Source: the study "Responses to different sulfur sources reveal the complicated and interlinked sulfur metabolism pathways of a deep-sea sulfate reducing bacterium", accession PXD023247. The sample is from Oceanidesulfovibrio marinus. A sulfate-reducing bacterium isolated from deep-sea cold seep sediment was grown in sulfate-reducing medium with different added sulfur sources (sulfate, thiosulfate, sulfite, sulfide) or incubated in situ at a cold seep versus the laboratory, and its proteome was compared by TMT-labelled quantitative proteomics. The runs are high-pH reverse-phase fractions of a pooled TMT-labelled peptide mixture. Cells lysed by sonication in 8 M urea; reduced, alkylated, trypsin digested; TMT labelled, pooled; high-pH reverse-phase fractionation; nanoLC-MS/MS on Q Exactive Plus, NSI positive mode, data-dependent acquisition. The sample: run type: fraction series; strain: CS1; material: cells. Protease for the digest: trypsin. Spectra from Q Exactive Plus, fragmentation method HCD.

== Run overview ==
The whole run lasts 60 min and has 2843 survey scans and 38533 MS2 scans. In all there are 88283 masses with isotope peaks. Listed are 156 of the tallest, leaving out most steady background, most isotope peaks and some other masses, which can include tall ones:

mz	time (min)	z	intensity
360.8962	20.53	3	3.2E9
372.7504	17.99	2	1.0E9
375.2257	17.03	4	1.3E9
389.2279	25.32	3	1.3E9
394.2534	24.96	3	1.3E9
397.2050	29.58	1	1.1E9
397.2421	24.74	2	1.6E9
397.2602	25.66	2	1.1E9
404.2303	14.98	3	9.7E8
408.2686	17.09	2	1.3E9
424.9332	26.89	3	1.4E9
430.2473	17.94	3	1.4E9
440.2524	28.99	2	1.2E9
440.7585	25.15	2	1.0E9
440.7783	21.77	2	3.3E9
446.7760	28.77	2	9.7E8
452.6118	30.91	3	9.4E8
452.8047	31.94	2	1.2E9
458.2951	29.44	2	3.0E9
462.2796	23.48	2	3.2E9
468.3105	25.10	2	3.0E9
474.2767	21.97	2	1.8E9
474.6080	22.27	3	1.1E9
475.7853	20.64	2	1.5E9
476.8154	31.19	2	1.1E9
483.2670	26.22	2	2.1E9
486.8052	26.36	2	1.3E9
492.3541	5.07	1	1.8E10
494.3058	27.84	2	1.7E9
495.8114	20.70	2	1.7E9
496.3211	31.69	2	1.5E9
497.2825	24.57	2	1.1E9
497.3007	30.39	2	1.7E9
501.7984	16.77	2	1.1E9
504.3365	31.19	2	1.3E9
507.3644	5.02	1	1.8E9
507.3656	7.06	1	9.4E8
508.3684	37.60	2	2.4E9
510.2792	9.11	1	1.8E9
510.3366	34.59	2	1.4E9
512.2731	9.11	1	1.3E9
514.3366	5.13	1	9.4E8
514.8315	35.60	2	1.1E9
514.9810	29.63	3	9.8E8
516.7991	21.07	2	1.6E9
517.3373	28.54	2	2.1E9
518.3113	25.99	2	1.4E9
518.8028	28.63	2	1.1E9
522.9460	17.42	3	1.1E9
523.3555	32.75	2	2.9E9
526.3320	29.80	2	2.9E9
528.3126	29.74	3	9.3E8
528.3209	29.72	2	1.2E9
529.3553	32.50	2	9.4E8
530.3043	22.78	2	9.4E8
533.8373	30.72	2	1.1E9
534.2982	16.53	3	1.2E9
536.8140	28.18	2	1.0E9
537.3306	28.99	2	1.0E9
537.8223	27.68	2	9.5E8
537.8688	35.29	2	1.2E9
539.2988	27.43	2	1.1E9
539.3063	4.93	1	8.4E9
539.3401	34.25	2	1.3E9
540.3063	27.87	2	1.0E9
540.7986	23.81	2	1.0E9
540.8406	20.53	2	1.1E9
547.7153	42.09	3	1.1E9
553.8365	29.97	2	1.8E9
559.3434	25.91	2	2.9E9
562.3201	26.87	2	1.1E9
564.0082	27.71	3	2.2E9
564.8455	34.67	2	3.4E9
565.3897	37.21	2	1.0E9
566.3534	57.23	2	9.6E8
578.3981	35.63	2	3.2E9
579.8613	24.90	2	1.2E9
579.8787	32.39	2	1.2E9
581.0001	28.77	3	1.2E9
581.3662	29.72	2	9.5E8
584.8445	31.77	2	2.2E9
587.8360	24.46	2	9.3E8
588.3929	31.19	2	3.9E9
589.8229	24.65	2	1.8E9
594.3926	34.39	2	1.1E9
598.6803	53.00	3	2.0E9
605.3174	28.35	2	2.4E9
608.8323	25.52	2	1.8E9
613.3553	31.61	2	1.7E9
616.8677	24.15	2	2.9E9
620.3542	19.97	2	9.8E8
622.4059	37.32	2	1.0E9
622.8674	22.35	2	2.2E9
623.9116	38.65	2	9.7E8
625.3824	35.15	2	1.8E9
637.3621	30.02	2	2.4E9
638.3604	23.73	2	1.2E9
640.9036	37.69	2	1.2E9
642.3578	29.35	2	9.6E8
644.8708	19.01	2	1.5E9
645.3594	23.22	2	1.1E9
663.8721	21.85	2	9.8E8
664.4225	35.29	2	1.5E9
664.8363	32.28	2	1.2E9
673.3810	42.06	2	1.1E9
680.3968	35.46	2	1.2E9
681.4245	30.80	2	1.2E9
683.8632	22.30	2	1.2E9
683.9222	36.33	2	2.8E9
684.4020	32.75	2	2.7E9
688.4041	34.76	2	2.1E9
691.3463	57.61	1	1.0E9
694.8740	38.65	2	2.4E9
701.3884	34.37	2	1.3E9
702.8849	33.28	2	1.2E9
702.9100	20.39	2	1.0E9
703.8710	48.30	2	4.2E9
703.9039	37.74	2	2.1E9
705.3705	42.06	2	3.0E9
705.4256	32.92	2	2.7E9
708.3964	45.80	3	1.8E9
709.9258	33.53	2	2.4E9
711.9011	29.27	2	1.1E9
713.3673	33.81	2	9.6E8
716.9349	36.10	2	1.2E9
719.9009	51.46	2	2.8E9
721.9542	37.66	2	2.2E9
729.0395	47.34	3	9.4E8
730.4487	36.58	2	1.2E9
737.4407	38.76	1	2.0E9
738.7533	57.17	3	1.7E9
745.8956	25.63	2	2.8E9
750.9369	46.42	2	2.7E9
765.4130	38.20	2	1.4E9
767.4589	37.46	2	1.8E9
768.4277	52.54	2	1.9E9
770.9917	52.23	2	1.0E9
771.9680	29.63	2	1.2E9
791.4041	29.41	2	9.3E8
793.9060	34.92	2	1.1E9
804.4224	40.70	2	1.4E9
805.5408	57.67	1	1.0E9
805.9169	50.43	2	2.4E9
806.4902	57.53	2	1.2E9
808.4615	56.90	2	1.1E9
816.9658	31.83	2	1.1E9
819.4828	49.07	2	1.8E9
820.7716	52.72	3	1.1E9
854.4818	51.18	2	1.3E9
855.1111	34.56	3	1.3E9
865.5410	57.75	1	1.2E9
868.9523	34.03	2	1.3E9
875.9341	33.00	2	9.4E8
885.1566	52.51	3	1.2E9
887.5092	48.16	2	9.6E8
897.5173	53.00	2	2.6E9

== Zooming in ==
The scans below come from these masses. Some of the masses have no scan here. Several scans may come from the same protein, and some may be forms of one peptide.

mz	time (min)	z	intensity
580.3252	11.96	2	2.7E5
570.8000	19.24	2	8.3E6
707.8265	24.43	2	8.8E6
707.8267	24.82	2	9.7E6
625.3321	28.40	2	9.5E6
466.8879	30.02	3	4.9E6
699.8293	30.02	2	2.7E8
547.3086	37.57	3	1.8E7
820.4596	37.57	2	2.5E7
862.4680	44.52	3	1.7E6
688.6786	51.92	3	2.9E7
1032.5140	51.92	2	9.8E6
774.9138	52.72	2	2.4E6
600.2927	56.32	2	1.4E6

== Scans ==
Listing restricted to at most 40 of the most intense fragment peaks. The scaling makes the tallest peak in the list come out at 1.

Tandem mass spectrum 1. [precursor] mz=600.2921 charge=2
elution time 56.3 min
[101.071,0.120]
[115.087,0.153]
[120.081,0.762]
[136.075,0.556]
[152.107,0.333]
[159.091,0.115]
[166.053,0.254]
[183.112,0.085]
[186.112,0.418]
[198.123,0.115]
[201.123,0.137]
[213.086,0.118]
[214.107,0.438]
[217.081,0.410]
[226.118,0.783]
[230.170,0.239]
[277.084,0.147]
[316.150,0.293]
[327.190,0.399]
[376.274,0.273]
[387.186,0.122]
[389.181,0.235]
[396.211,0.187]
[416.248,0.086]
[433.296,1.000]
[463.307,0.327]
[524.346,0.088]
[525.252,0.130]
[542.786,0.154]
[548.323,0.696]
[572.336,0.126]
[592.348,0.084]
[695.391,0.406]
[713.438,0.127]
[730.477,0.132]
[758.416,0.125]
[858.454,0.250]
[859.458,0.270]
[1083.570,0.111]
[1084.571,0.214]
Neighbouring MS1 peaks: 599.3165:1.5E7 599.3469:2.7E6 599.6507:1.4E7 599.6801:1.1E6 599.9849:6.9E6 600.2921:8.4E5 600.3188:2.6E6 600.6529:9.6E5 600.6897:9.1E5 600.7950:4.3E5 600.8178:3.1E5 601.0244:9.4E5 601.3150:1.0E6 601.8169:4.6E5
Annotated peaks: 166.053: y(1) +M(ox), 416.248: b(1) +(tmt)-W, 572.336: b(3) +VG, 758.416: b(4) +W, 277.084: y(2)-18, 120.081: immonium F, 159.091: immonium W, 230.170: tag ion
Leading candidate: (tmt)-WVGWFEM(ox), 0.60; or another sequence or form, 0.40
Source protein: WD40 repeat domain-containing protein (DQK91_09075, A0A6P1ZGB4), if the peptide is right

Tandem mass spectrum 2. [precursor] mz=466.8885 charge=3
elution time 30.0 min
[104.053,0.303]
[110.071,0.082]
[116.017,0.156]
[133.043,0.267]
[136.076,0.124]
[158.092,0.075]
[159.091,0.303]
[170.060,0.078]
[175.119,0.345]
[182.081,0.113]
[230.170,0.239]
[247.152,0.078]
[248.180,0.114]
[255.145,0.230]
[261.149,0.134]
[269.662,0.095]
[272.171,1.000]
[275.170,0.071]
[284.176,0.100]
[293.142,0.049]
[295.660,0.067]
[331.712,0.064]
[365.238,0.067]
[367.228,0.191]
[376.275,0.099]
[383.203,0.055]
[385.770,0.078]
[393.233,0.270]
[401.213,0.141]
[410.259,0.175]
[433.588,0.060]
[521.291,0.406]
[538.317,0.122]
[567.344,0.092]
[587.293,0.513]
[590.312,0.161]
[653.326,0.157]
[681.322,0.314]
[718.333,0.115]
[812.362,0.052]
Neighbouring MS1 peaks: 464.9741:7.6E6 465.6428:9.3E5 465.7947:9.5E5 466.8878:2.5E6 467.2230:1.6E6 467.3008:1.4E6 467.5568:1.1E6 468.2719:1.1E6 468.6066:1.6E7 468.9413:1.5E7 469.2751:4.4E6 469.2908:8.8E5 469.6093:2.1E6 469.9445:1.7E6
Annotated peaks: 175.119: y(1) +R, 272.171: y(2) +P, 401.213: y(3) +E, 587.293: y(4) +W, 718.333: y(5) +M, 393.233: b(1) +(tmt)-Y, 521.291: b(2) +Q, 681.322: b(3) +C(cam), 812.362: b(4) +M, 158.092: y(1)-17, 255.145: y(2)-17, 383.203: y(3)-18, 365.238: a(1), 653.326: a(3), 104.053: immonium M, 133.043: immonium C(cam), 136.076: immonium Y, 159.091: immonium W, 230.170: tag ion
Leading candidate: (tmt)-YQC(cam)MWEPR, 0.99
Source protein: WD40 repeat domain-containing protein (DQK91_09075, A0A6P1ZGB4)

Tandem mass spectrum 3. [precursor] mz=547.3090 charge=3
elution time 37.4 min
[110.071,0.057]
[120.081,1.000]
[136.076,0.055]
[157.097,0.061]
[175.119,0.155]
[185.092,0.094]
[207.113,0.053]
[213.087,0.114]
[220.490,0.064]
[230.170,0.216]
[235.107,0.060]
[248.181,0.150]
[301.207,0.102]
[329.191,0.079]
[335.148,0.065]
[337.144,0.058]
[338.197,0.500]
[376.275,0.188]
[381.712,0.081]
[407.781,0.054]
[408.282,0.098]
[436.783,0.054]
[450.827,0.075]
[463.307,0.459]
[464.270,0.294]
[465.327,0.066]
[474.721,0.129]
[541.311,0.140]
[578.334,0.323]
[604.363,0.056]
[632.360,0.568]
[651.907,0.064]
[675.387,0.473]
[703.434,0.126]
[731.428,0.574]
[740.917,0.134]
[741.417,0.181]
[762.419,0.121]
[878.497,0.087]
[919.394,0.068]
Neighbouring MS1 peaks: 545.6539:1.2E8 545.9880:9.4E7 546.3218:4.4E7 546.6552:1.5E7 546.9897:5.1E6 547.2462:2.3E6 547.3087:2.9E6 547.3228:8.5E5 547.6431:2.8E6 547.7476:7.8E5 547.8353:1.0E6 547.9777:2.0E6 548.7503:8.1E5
Annotated peaks: 376.275: y(1) +K(tmt), 463.307: y(2) +S, 578.334: y(3) +D, 675.387: y(4) +P, 338.197: y(4)^2, 762.419: y(5) +S, 381.712: y(5)^2, 301.207: b(1) +(tmt)-A, 464.270: b(2) +Y, 632.360: b(4) +PA, 731.428: b(5) +V, 878.497: b(6) +F, 329.191: y(4)-18^2, 604.363: a(4), 703.434: a(5), 157.097: int. SP-28, 185.092: int. SP, 207.113: int. FS-28, 213.087: int. PD, 235.107: int. FS, 120.081: immonium F, 136.076: immonium Y, 230.170: tag ion
Leading candidate: (tmt)-AYPAVFSPDSK(tmt), 0.99
Source protein: WD40 repeat domain-containing protein (DQK91_09075, A0A6P1ZGB4)

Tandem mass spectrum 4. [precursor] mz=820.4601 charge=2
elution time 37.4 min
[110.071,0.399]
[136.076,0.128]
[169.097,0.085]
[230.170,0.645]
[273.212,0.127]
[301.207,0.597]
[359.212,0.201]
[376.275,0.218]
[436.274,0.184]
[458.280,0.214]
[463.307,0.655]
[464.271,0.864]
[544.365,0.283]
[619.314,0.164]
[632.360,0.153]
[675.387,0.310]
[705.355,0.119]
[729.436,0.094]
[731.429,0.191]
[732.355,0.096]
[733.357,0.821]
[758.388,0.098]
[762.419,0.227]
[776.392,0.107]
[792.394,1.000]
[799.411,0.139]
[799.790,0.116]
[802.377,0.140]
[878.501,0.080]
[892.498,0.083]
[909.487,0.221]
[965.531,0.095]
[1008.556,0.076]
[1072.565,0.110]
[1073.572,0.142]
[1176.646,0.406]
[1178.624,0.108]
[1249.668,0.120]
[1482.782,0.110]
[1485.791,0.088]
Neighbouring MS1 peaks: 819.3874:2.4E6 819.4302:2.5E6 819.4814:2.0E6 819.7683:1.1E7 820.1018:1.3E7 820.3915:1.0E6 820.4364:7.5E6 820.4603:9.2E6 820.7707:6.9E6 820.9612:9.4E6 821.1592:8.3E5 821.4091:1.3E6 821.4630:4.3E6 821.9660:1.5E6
The same neutral mass as scan 3, in a different charge state and at about the same time. Shared peaks include that scan's b(2), b(4), b(5), b(6), y(1), y(2), y(4) and y(5).
Annotated peaks: 376.275: y(1) +K(tmt), 463.307: y(2) +S, 675.387: y(4) +PD, 762.419: y(5) +S, 909.487: y(6) +F, 1008.556: y(7) +V, 1176.646: y(9) +PA, 301.207: b(1) +(tmt)-A, 464.271: b(2) +Y, 632.360: b(4) +PA, 731.429: b(5) +V, 878.501: b(6) +F, 965.531: b(7) +S, 273.212: a(1), 436.274: a(2), 169.097: int. PA, 136.076: immonium Y, 230.170: tag ion
Leading candidate: (tmt)-AYPAVFSPDSK(tmt), 0.99
Source protein: WD40 repeat domain-containing protein (DQK91_09075, A0A6P1ZGB4)

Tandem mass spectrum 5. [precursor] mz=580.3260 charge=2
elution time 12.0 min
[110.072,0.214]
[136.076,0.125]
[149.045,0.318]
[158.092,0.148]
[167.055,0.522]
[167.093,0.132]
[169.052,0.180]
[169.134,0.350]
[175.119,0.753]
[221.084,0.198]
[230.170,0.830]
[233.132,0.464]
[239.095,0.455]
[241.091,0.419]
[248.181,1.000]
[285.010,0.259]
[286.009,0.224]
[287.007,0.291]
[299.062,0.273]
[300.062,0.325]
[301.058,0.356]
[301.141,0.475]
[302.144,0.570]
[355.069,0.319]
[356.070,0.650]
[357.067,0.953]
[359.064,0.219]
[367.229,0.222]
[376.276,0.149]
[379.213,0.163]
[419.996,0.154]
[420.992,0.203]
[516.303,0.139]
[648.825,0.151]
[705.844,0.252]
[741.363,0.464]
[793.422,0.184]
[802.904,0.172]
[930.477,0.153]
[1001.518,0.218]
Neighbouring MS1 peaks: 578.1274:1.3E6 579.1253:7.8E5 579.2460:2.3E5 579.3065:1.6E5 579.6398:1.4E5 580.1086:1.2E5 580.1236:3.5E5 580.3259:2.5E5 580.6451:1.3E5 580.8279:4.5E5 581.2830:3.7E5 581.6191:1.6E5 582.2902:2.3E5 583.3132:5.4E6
Annotated peaks: 175.119: y(1) +R, 793.422: y(7), 367.229: b(1) +(tmt)-H, 379.213: b(5)^2, 158.092: y(1)-17, 110.072: immonium H, 136.076: immonium Y, 230.170: tag ion
Leading candidate: (tmt)-HVGYAVER, 0.90
Source protein: WD40 repeat domain-containing protein (DQK91_09075, A0A6P1ZGB4)

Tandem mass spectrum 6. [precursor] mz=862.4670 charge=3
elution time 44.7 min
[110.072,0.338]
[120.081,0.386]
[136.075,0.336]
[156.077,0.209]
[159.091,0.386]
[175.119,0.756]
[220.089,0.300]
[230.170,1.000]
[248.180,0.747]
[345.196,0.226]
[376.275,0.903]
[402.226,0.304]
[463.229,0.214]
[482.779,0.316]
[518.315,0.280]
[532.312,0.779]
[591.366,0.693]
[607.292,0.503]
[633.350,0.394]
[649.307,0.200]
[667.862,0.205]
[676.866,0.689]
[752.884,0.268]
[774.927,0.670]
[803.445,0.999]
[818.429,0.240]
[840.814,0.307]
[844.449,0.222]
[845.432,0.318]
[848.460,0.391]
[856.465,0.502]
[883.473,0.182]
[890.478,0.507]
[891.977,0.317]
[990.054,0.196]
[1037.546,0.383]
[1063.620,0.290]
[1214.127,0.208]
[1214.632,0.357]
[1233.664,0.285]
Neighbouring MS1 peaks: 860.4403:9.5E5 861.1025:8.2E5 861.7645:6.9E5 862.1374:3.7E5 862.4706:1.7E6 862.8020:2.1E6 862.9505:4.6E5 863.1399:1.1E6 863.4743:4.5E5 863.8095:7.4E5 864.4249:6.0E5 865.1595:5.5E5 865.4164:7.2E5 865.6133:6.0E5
Annotated peaks: 376.275: y(1) +K(tmt), 591.366: y(3) +SQ, 803.445: y(5) +PD, 402.226: y(5)^2, 890.478: y(6) +S, 1037.546: y(7) +F, 1233.664: y(9) +PV, 990.054: y(13)^2, 345.196: b(1) +(tmt)-D, 607.292: b(3) +FD, 482.779: b(4)^2 +K(tmt), 1063.620: b(5) +V, 532.312: b(5)^2, 633.350: b(6)^2 +W(ox), 676.866: b(7)^2 +S, 774.927: b(9)^2 +PV, 848.460: b(10)^2 +F, 891.977: b(11)^2 +S, 752.884: y(11)-18^2, 667.862: b(7)-18^2, 856.465: prec-18^3, 120.081: immonium F, 159.091: immonium W, 230.170: tag ion
Leading candidate: (tmt)-DFDK(tmt)VW(ox)SPVFSPDSQK(tmt), 0.90
Source protein: WD40 repeat domain-containing protein (DQK91_09075, A0A6P1ZGB4)

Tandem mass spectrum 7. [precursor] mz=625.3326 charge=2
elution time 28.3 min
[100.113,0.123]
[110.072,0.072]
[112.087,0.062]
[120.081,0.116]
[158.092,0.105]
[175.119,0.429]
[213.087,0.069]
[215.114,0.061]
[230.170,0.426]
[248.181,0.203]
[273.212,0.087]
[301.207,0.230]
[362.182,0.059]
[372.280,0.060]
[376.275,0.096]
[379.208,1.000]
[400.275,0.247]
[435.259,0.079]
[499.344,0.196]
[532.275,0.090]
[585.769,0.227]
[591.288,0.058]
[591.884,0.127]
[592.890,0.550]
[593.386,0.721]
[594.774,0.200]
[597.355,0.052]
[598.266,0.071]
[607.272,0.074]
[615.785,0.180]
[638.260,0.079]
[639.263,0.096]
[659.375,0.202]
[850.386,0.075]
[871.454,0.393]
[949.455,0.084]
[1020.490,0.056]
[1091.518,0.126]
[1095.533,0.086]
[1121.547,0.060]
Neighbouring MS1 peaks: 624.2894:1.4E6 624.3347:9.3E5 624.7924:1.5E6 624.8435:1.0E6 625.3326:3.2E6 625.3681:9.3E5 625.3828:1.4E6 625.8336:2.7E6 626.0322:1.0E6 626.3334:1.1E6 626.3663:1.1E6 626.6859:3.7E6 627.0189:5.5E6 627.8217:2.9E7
Annotated peaks: 175.119: y(1) +R, 379.208: y(3) +FG, 591.288: y(5) +PD, 850.386: y(7) +VC(cam), 949.455: y(8) +V, 301.207: b(1) +(tmt)-A, 400.275: b(2) +V, 499.344: b(3) +V, 659.375: b(4) +C(cam), 871.454: b(6) +PD, 158.092: y(1)-17, 215.114: y(2)-17, 362.182: y(3)-17, 273.212: a(1), 372.280: a(2), 213.087: int. PD, 112.087: immonium R-17, 120.081: immonium F, 230.170: tag ion
Leading candidate: (tmt)-AVVC(cam)PDFGR, 0.99
Source protein: WD40 repeat domain-containing protein (DQK91_09075, A0A6P1ZGB4)

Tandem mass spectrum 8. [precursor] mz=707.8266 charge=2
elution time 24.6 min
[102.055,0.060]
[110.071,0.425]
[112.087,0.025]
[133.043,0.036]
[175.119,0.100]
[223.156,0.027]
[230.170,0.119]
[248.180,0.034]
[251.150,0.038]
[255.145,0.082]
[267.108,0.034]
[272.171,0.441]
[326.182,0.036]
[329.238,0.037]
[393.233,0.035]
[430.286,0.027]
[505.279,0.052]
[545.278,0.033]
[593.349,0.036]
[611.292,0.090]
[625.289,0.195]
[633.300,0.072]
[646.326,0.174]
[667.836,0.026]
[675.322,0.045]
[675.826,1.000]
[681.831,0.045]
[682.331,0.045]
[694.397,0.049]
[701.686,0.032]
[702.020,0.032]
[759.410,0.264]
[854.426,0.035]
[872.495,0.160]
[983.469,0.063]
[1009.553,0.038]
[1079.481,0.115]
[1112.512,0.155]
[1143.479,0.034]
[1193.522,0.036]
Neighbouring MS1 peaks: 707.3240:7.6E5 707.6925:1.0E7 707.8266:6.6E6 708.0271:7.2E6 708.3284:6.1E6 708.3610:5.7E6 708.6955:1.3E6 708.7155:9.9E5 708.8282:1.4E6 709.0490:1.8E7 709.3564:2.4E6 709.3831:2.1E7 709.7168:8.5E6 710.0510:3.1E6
Compared with scan 2, this peptide measures about 15.99 Da heavier. Shared peaks include that scan's b(1), y(1) and y(2).
Annotated peaks: 175.119: y(1) +R, 272.171: y(2) +P, 393.233: b(1) +(tmt)-Y, 1143.479: b(6), 255.145: y(2)-17, 1079.481: b(6)-64, 675.826: prec-64^2, 102.055: immonium E, 112.087: immonium R-17, 133.043: immonium C(cam), 230.170: tag ion
Leading candidate: (tmt)-YQC(cam)M(ox)WEPR, 0.90
Source protein: WD40 repeat domain-containing protein (DQK91_09075, A0A6P1ZGB4)
Looks chimeric with: (tmt)-VTYTC(cam)EEHLITQQNR, 3+, precursor 707.69. Ions: 430.286: b(2), 545.278: y(4), 593.349: b(3), 646.326: y(5), 694.397: b(4), 759.410: y(6), 854.426: b(5), 872.495: y(7), 983.469: b(6), 1009.553: y(8), 1112.512: b(7)

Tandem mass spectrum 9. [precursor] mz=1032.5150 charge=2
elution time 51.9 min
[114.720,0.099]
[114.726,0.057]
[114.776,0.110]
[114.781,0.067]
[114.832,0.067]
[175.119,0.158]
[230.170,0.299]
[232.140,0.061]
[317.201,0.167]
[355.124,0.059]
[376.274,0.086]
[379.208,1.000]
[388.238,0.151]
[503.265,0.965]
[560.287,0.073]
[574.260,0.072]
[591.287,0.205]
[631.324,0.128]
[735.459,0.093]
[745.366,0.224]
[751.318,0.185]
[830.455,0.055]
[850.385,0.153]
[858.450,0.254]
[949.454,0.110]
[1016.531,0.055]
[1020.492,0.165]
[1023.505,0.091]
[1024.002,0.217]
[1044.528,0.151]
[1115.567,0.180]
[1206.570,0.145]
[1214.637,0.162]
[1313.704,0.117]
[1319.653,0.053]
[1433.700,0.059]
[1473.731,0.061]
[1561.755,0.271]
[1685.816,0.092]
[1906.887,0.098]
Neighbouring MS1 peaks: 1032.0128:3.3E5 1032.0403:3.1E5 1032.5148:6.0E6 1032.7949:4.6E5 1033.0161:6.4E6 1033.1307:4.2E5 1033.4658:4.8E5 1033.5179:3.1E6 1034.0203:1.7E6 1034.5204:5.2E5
Compared with scan 7, the neutral mass is about 814.36 Da heavier. The peaks in common include scan 7's y(1), y(3), y(5), y(7) and y(8). Shifted by that mass: that scan's b(1) to 1115.567 (b(9) here), b(2) to 1214.637 (b(10) here), b(3) to 1313.704 (b(11) here), b(4) to 1473.731 (b(12) here), b(6) to 1685.816 (b(14) here).
Annotated peaks: 175.119: y(1) +R, 232.140: y(2) +G, 379.208: y(3) +F, 591.287: y(5) +PD, 751.318: y(6) +C(cam), 850.385: y(7) +V, 949.454: y(8) +V, 1020.492: y(9) +A, 1206.570: y(10) +W, 1319.653: y(11) +L, 1433.700: y(12) +N, 1561.755: y(14) +GA, 317.201: b(1) +(tmt)-S, 388.238: b(2) +A, 503.265: b(3) +D, 560.287: b(4) +G, 631.324: b(5) +A, 745.366: b(6) +N, 858.450: b(7) +L, 1044.528: b(8) +W, 1115.567: b(9) +A, 1214.637: b(10) +V, 1313.704: b(11) +V, 1473.731: b(12) +C(cam), 1685.816: b(14) +PD, 574.260: y(5)-17, 830.455: a(7), 1016.531: a(8), 1023.505: prec-18^2, 1024.002: prec-17^2, 230.170: tag ion
Leading candidate: (tmt)-SADGANLWAVVC(cam)PDFGR, 0.99
Source protein: WD40 repeat domain-containing protein (DQK91_09075, A0A6P1ZGB4)

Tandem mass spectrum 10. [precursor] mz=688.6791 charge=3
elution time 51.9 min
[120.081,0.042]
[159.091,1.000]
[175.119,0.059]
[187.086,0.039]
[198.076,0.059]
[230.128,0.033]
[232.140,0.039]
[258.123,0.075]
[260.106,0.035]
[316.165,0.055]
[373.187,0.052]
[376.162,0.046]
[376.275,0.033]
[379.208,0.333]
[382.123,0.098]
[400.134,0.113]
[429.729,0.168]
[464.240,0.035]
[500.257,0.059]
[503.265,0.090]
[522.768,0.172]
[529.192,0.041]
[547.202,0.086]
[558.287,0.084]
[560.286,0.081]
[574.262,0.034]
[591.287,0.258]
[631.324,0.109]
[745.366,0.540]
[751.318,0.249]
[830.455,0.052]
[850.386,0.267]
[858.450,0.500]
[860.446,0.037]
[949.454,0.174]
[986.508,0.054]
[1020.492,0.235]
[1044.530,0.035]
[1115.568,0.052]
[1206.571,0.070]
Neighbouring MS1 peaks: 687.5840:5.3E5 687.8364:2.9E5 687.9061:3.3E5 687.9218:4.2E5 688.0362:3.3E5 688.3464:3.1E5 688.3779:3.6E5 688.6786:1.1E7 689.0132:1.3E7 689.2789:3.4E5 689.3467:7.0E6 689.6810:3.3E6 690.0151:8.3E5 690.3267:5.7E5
Same neutral mass as scan 9, at another charge and at about the same time. The peaks in common include scan 9's y(2), y(3), y(5), y(6), y(7), y(8), y(9) and y(10).
Annotated peaks: 175.119: y(1) +R, 232.140: y(2) +G, 379.208: y(3) +F, 591.287: y(5) +PD, 751.318: y(6) +C(cam), 376.162: y(6)^2, 850.386: y(7) +V, 949.454: y(8) +V, 1020.492: y(9) +A, 1206.571: y(10) +W, 503.265: b(3) +(tmt)-SAD, 560.286: b(4) +G, 631.324: b(5) +A, 745.366: b(6) +N, 858.450: b(7) +L, 1044.530: b(8) +W, 1115.568: b(9) +A, 574.262: y(5)-17, 830.455: a(7), 230.128: int. WA-28, 258.123: int. WA, 260.106: int. VC(cam), 120.081: immonium F, 159.091: immonium W
Leading candidate: (tmt)-SADGANLWAVVC(cam)PDFGR, 0.99
Source protein: WD40 repeat domain-containing protein (DQK91_09075, A0A6P1ZGB4)

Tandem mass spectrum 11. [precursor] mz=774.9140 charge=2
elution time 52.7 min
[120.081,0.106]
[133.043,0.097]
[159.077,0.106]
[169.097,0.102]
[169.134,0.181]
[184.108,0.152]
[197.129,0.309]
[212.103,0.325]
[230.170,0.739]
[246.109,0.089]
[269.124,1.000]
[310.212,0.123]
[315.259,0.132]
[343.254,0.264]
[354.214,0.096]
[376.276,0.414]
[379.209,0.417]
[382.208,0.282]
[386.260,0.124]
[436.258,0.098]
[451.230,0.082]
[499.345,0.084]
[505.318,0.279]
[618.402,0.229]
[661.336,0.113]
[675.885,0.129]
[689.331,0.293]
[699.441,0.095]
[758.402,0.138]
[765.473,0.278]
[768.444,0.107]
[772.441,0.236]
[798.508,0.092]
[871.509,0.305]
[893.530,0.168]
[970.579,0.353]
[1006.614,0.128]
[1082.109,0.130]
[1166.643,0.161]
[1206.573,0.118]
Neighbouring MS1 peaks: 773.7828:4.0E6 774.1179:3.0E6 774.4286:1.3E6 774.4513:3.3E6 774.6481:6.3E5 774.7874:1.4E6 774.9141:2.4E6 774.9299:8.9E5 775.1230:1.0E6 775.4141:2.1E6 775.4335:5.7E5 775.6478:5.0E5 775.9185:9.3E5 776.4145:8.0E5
Compared with scan 7, the neutral mass is about 299.16 Da heavier. Recurring here: scan 7's y(3). Shifted by that mass: that scan's b(2) to 699.441 (b(4) here), b(3) to 798.508 (b(5) here).
Annotated peaks: 379.209: y(3) +FGR, 1206.573: y(10), 343.254: b(1) +(tmt)-L, 699.441: b(4) +WAV, 798.508: b(5) +V, 315.259: a(1), 120.081: immonium F, 133.043: immonium C(cam), 230.170: tag ion
Leading candidate: (tmt)-LWAVVC(cam)PDFGR, 0.65; or another sequence or form, 0.35
Source protein: WD40 repeat domain-containing protein (DQK91_09075, A0A6P1ZGB4), if the peptide is right

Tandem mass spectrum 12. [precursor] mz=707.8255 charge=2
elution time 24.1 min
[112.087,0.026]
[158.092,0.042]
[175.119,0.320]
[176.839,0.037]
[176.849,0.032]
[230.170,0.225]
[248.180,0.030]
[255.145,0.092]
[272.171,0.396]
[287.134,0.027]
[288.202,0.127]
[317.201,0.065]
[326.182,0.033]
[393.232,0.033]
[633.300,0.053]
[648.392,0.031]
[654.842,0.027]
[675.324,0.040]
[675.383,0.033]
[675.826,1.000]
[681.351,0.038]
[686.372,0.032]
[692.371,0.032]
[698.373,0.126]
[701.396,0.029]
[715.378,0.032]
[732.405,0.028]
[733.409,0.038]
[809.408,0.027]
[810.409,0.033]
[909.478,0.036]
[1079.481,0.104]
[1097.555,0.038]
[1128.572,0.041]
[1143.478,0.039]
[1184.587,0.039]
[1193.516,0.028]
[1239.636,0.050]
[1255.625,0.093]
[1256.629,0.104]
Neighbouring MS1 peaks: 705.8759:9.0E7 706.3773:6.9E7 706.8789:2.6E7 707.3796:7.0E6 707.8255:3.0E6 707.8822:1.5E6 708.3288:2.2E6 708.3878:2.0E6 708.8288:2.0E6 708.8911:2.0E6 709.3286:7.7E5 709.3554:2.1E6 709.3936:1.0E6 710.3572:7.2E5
The same precursor as scan 8. Shared peaks include scan 8's b(1), b(6), y(1) and y(2).
Annotated peaks: 175.119: y(1) +R, 272.171: y(2) +P, 393.232: b(1) +(tmt)-Y, 1143.478: b(6), 158.092: y(1)-17, 255.145: y(2)-17, 1079.481: b(6)-64, 675.826: prec-64^2, 112.087: immonium R-17, 230.170: tag ion
Leading candidate: (tmt)-YQC(cam)M(ox)WEPR, 0.90
Source protein: WD40 repeat domain-containing protein (DQK91_09075, A0A6P1ZGB4)

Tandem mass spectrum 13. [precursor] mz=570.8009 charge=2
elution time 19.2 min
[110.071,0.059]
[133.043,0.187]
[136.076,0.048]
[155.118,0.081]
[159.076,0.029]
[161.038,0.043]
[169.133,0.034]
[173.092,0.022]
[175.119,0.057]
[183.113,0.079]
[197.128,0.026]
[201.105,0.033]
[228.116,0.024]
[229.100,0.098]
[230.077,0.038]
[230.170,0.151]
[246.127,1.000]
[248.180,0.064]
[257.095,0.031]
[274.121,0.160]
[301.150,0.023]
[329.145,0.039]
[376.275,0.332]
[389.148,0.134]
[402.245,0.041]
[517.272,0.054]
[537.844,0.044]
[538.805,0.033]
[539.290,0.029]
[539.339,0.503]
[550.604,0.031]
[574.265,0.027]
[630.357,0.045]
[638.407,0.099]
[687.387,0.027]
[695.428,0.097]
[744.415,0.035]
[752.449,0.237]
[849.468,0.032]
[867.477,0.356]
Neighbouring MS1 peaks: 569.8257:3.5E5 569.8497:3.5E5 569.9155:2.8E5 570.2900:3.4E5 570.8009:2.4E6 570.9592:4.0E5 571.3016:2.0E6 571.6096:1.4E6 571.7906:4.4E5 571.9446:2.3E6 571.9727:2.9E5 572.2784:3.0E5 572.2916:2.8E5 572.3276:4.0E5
Annotated peaks: 376.275: y(1) +K(tmt), 539.339: y(2) +Y, 638.407: y(3) +V, 695.428: y(4) +G, 752.449: y(5) +G, 867.477: y(6) +D, 274.121: b(2) +C(cam)L, 389.148: b(3) +D, 849.468: y(6)-18, 133.043: a(1), 246.127: a(2), 230.077: int. DGG, 329.145: int. DGGV, 136.076: immonium Y, 230.170: tag ion
Leading candidate: C(cam)LDGGVYK(tmt), 0.99
Source protein: WD40 repeat domain-containing protein (DQK91_09075, A0A6P1ZGB4)

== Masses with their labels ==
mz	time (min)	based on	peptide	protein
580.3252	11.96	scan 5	(tmt)-HVGYAVER	WD40 repeat domain-containing protein (A0A6P1ZGB4)
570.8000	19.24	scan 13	C(cam)LDGGVYK(tmt)	WD40 repeat domain-containing protein (A0A6P1ZGB4)
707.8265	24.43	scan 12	(tmt)-YQC(cam)M(ox)WEPR	WD40 repeat domain-containing protein (A0A6P1ZGB4)
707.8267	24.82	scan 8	(tmt)-YQC(cam)M(ox)WEPR	WD40 repeat domain-containing protein (A0A6P1ZGB4)
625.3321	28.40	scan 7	(tmt)-AVVC(cam)PDFGR	WD40 repeat domain-containing protein (A0A6P1ZGB4)
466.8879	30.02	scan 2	(tmt)-YQC(cam)MWEPR	WD40 repeat domain-containing protein (A0A6P1ZGB4)
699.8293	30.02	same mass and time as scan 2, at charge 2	(tmt)-YQC(cam)MWEPR	WD40 repeat domain-containing protein (A0A6P1ZGB4)
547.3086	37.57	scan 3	(tmt)-AYPAVFSPDSK(tmt)	WD40 repeat domain-containing protein (A0A6P1ZGB4)
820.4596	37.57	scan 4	(tmt)-AYPAVFSPDSK(tmt)	WD40 repeat domain-containing protein (A0A6P1ZGB4)
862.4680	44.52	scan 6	(tmt)-DFDK(tmt)VW(ox)SPVFSPDSQK(tmt)	WD40 repeat domain-containing protein (A0A6P1ZGB4)
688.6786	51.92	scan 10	(tmt)-SADGANLWAVVC(cam)PDFGR	WD40 repeat domain-containing protein (A0A6P1ZGB4)
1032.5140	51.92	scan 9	(tmt)-SADGANLWAVVC(cam)PDFGR	WD40 repeat domain-containing protein (A0A6P1ZGB4)
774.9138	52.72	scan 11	(tmt)-LWAVVC(cam)PDFGR (uncertain)	WD40 repeat domain-containing protein (A0A6P1ZGB4), if the peptide is right
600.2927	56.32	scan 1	(tmt)-WVGWFEM(ox) (uncertain)	WD40 repeat domain-containing protein (A0A6P1ZGB4), if the peptide is right

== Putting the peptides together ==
- Scans 2, 3, 4, 5, 6, 7, 8, 9, 10, 12 and 13: 7 peptides of WD40 repeat domain-containing protein (DQK91_09075, A0A6P1ZGB4). These scans cover residues 232-239, 280-296, 352-370, 387-402 and 407-414 of its 423 residues. Scans 1 and 11 may belong here too.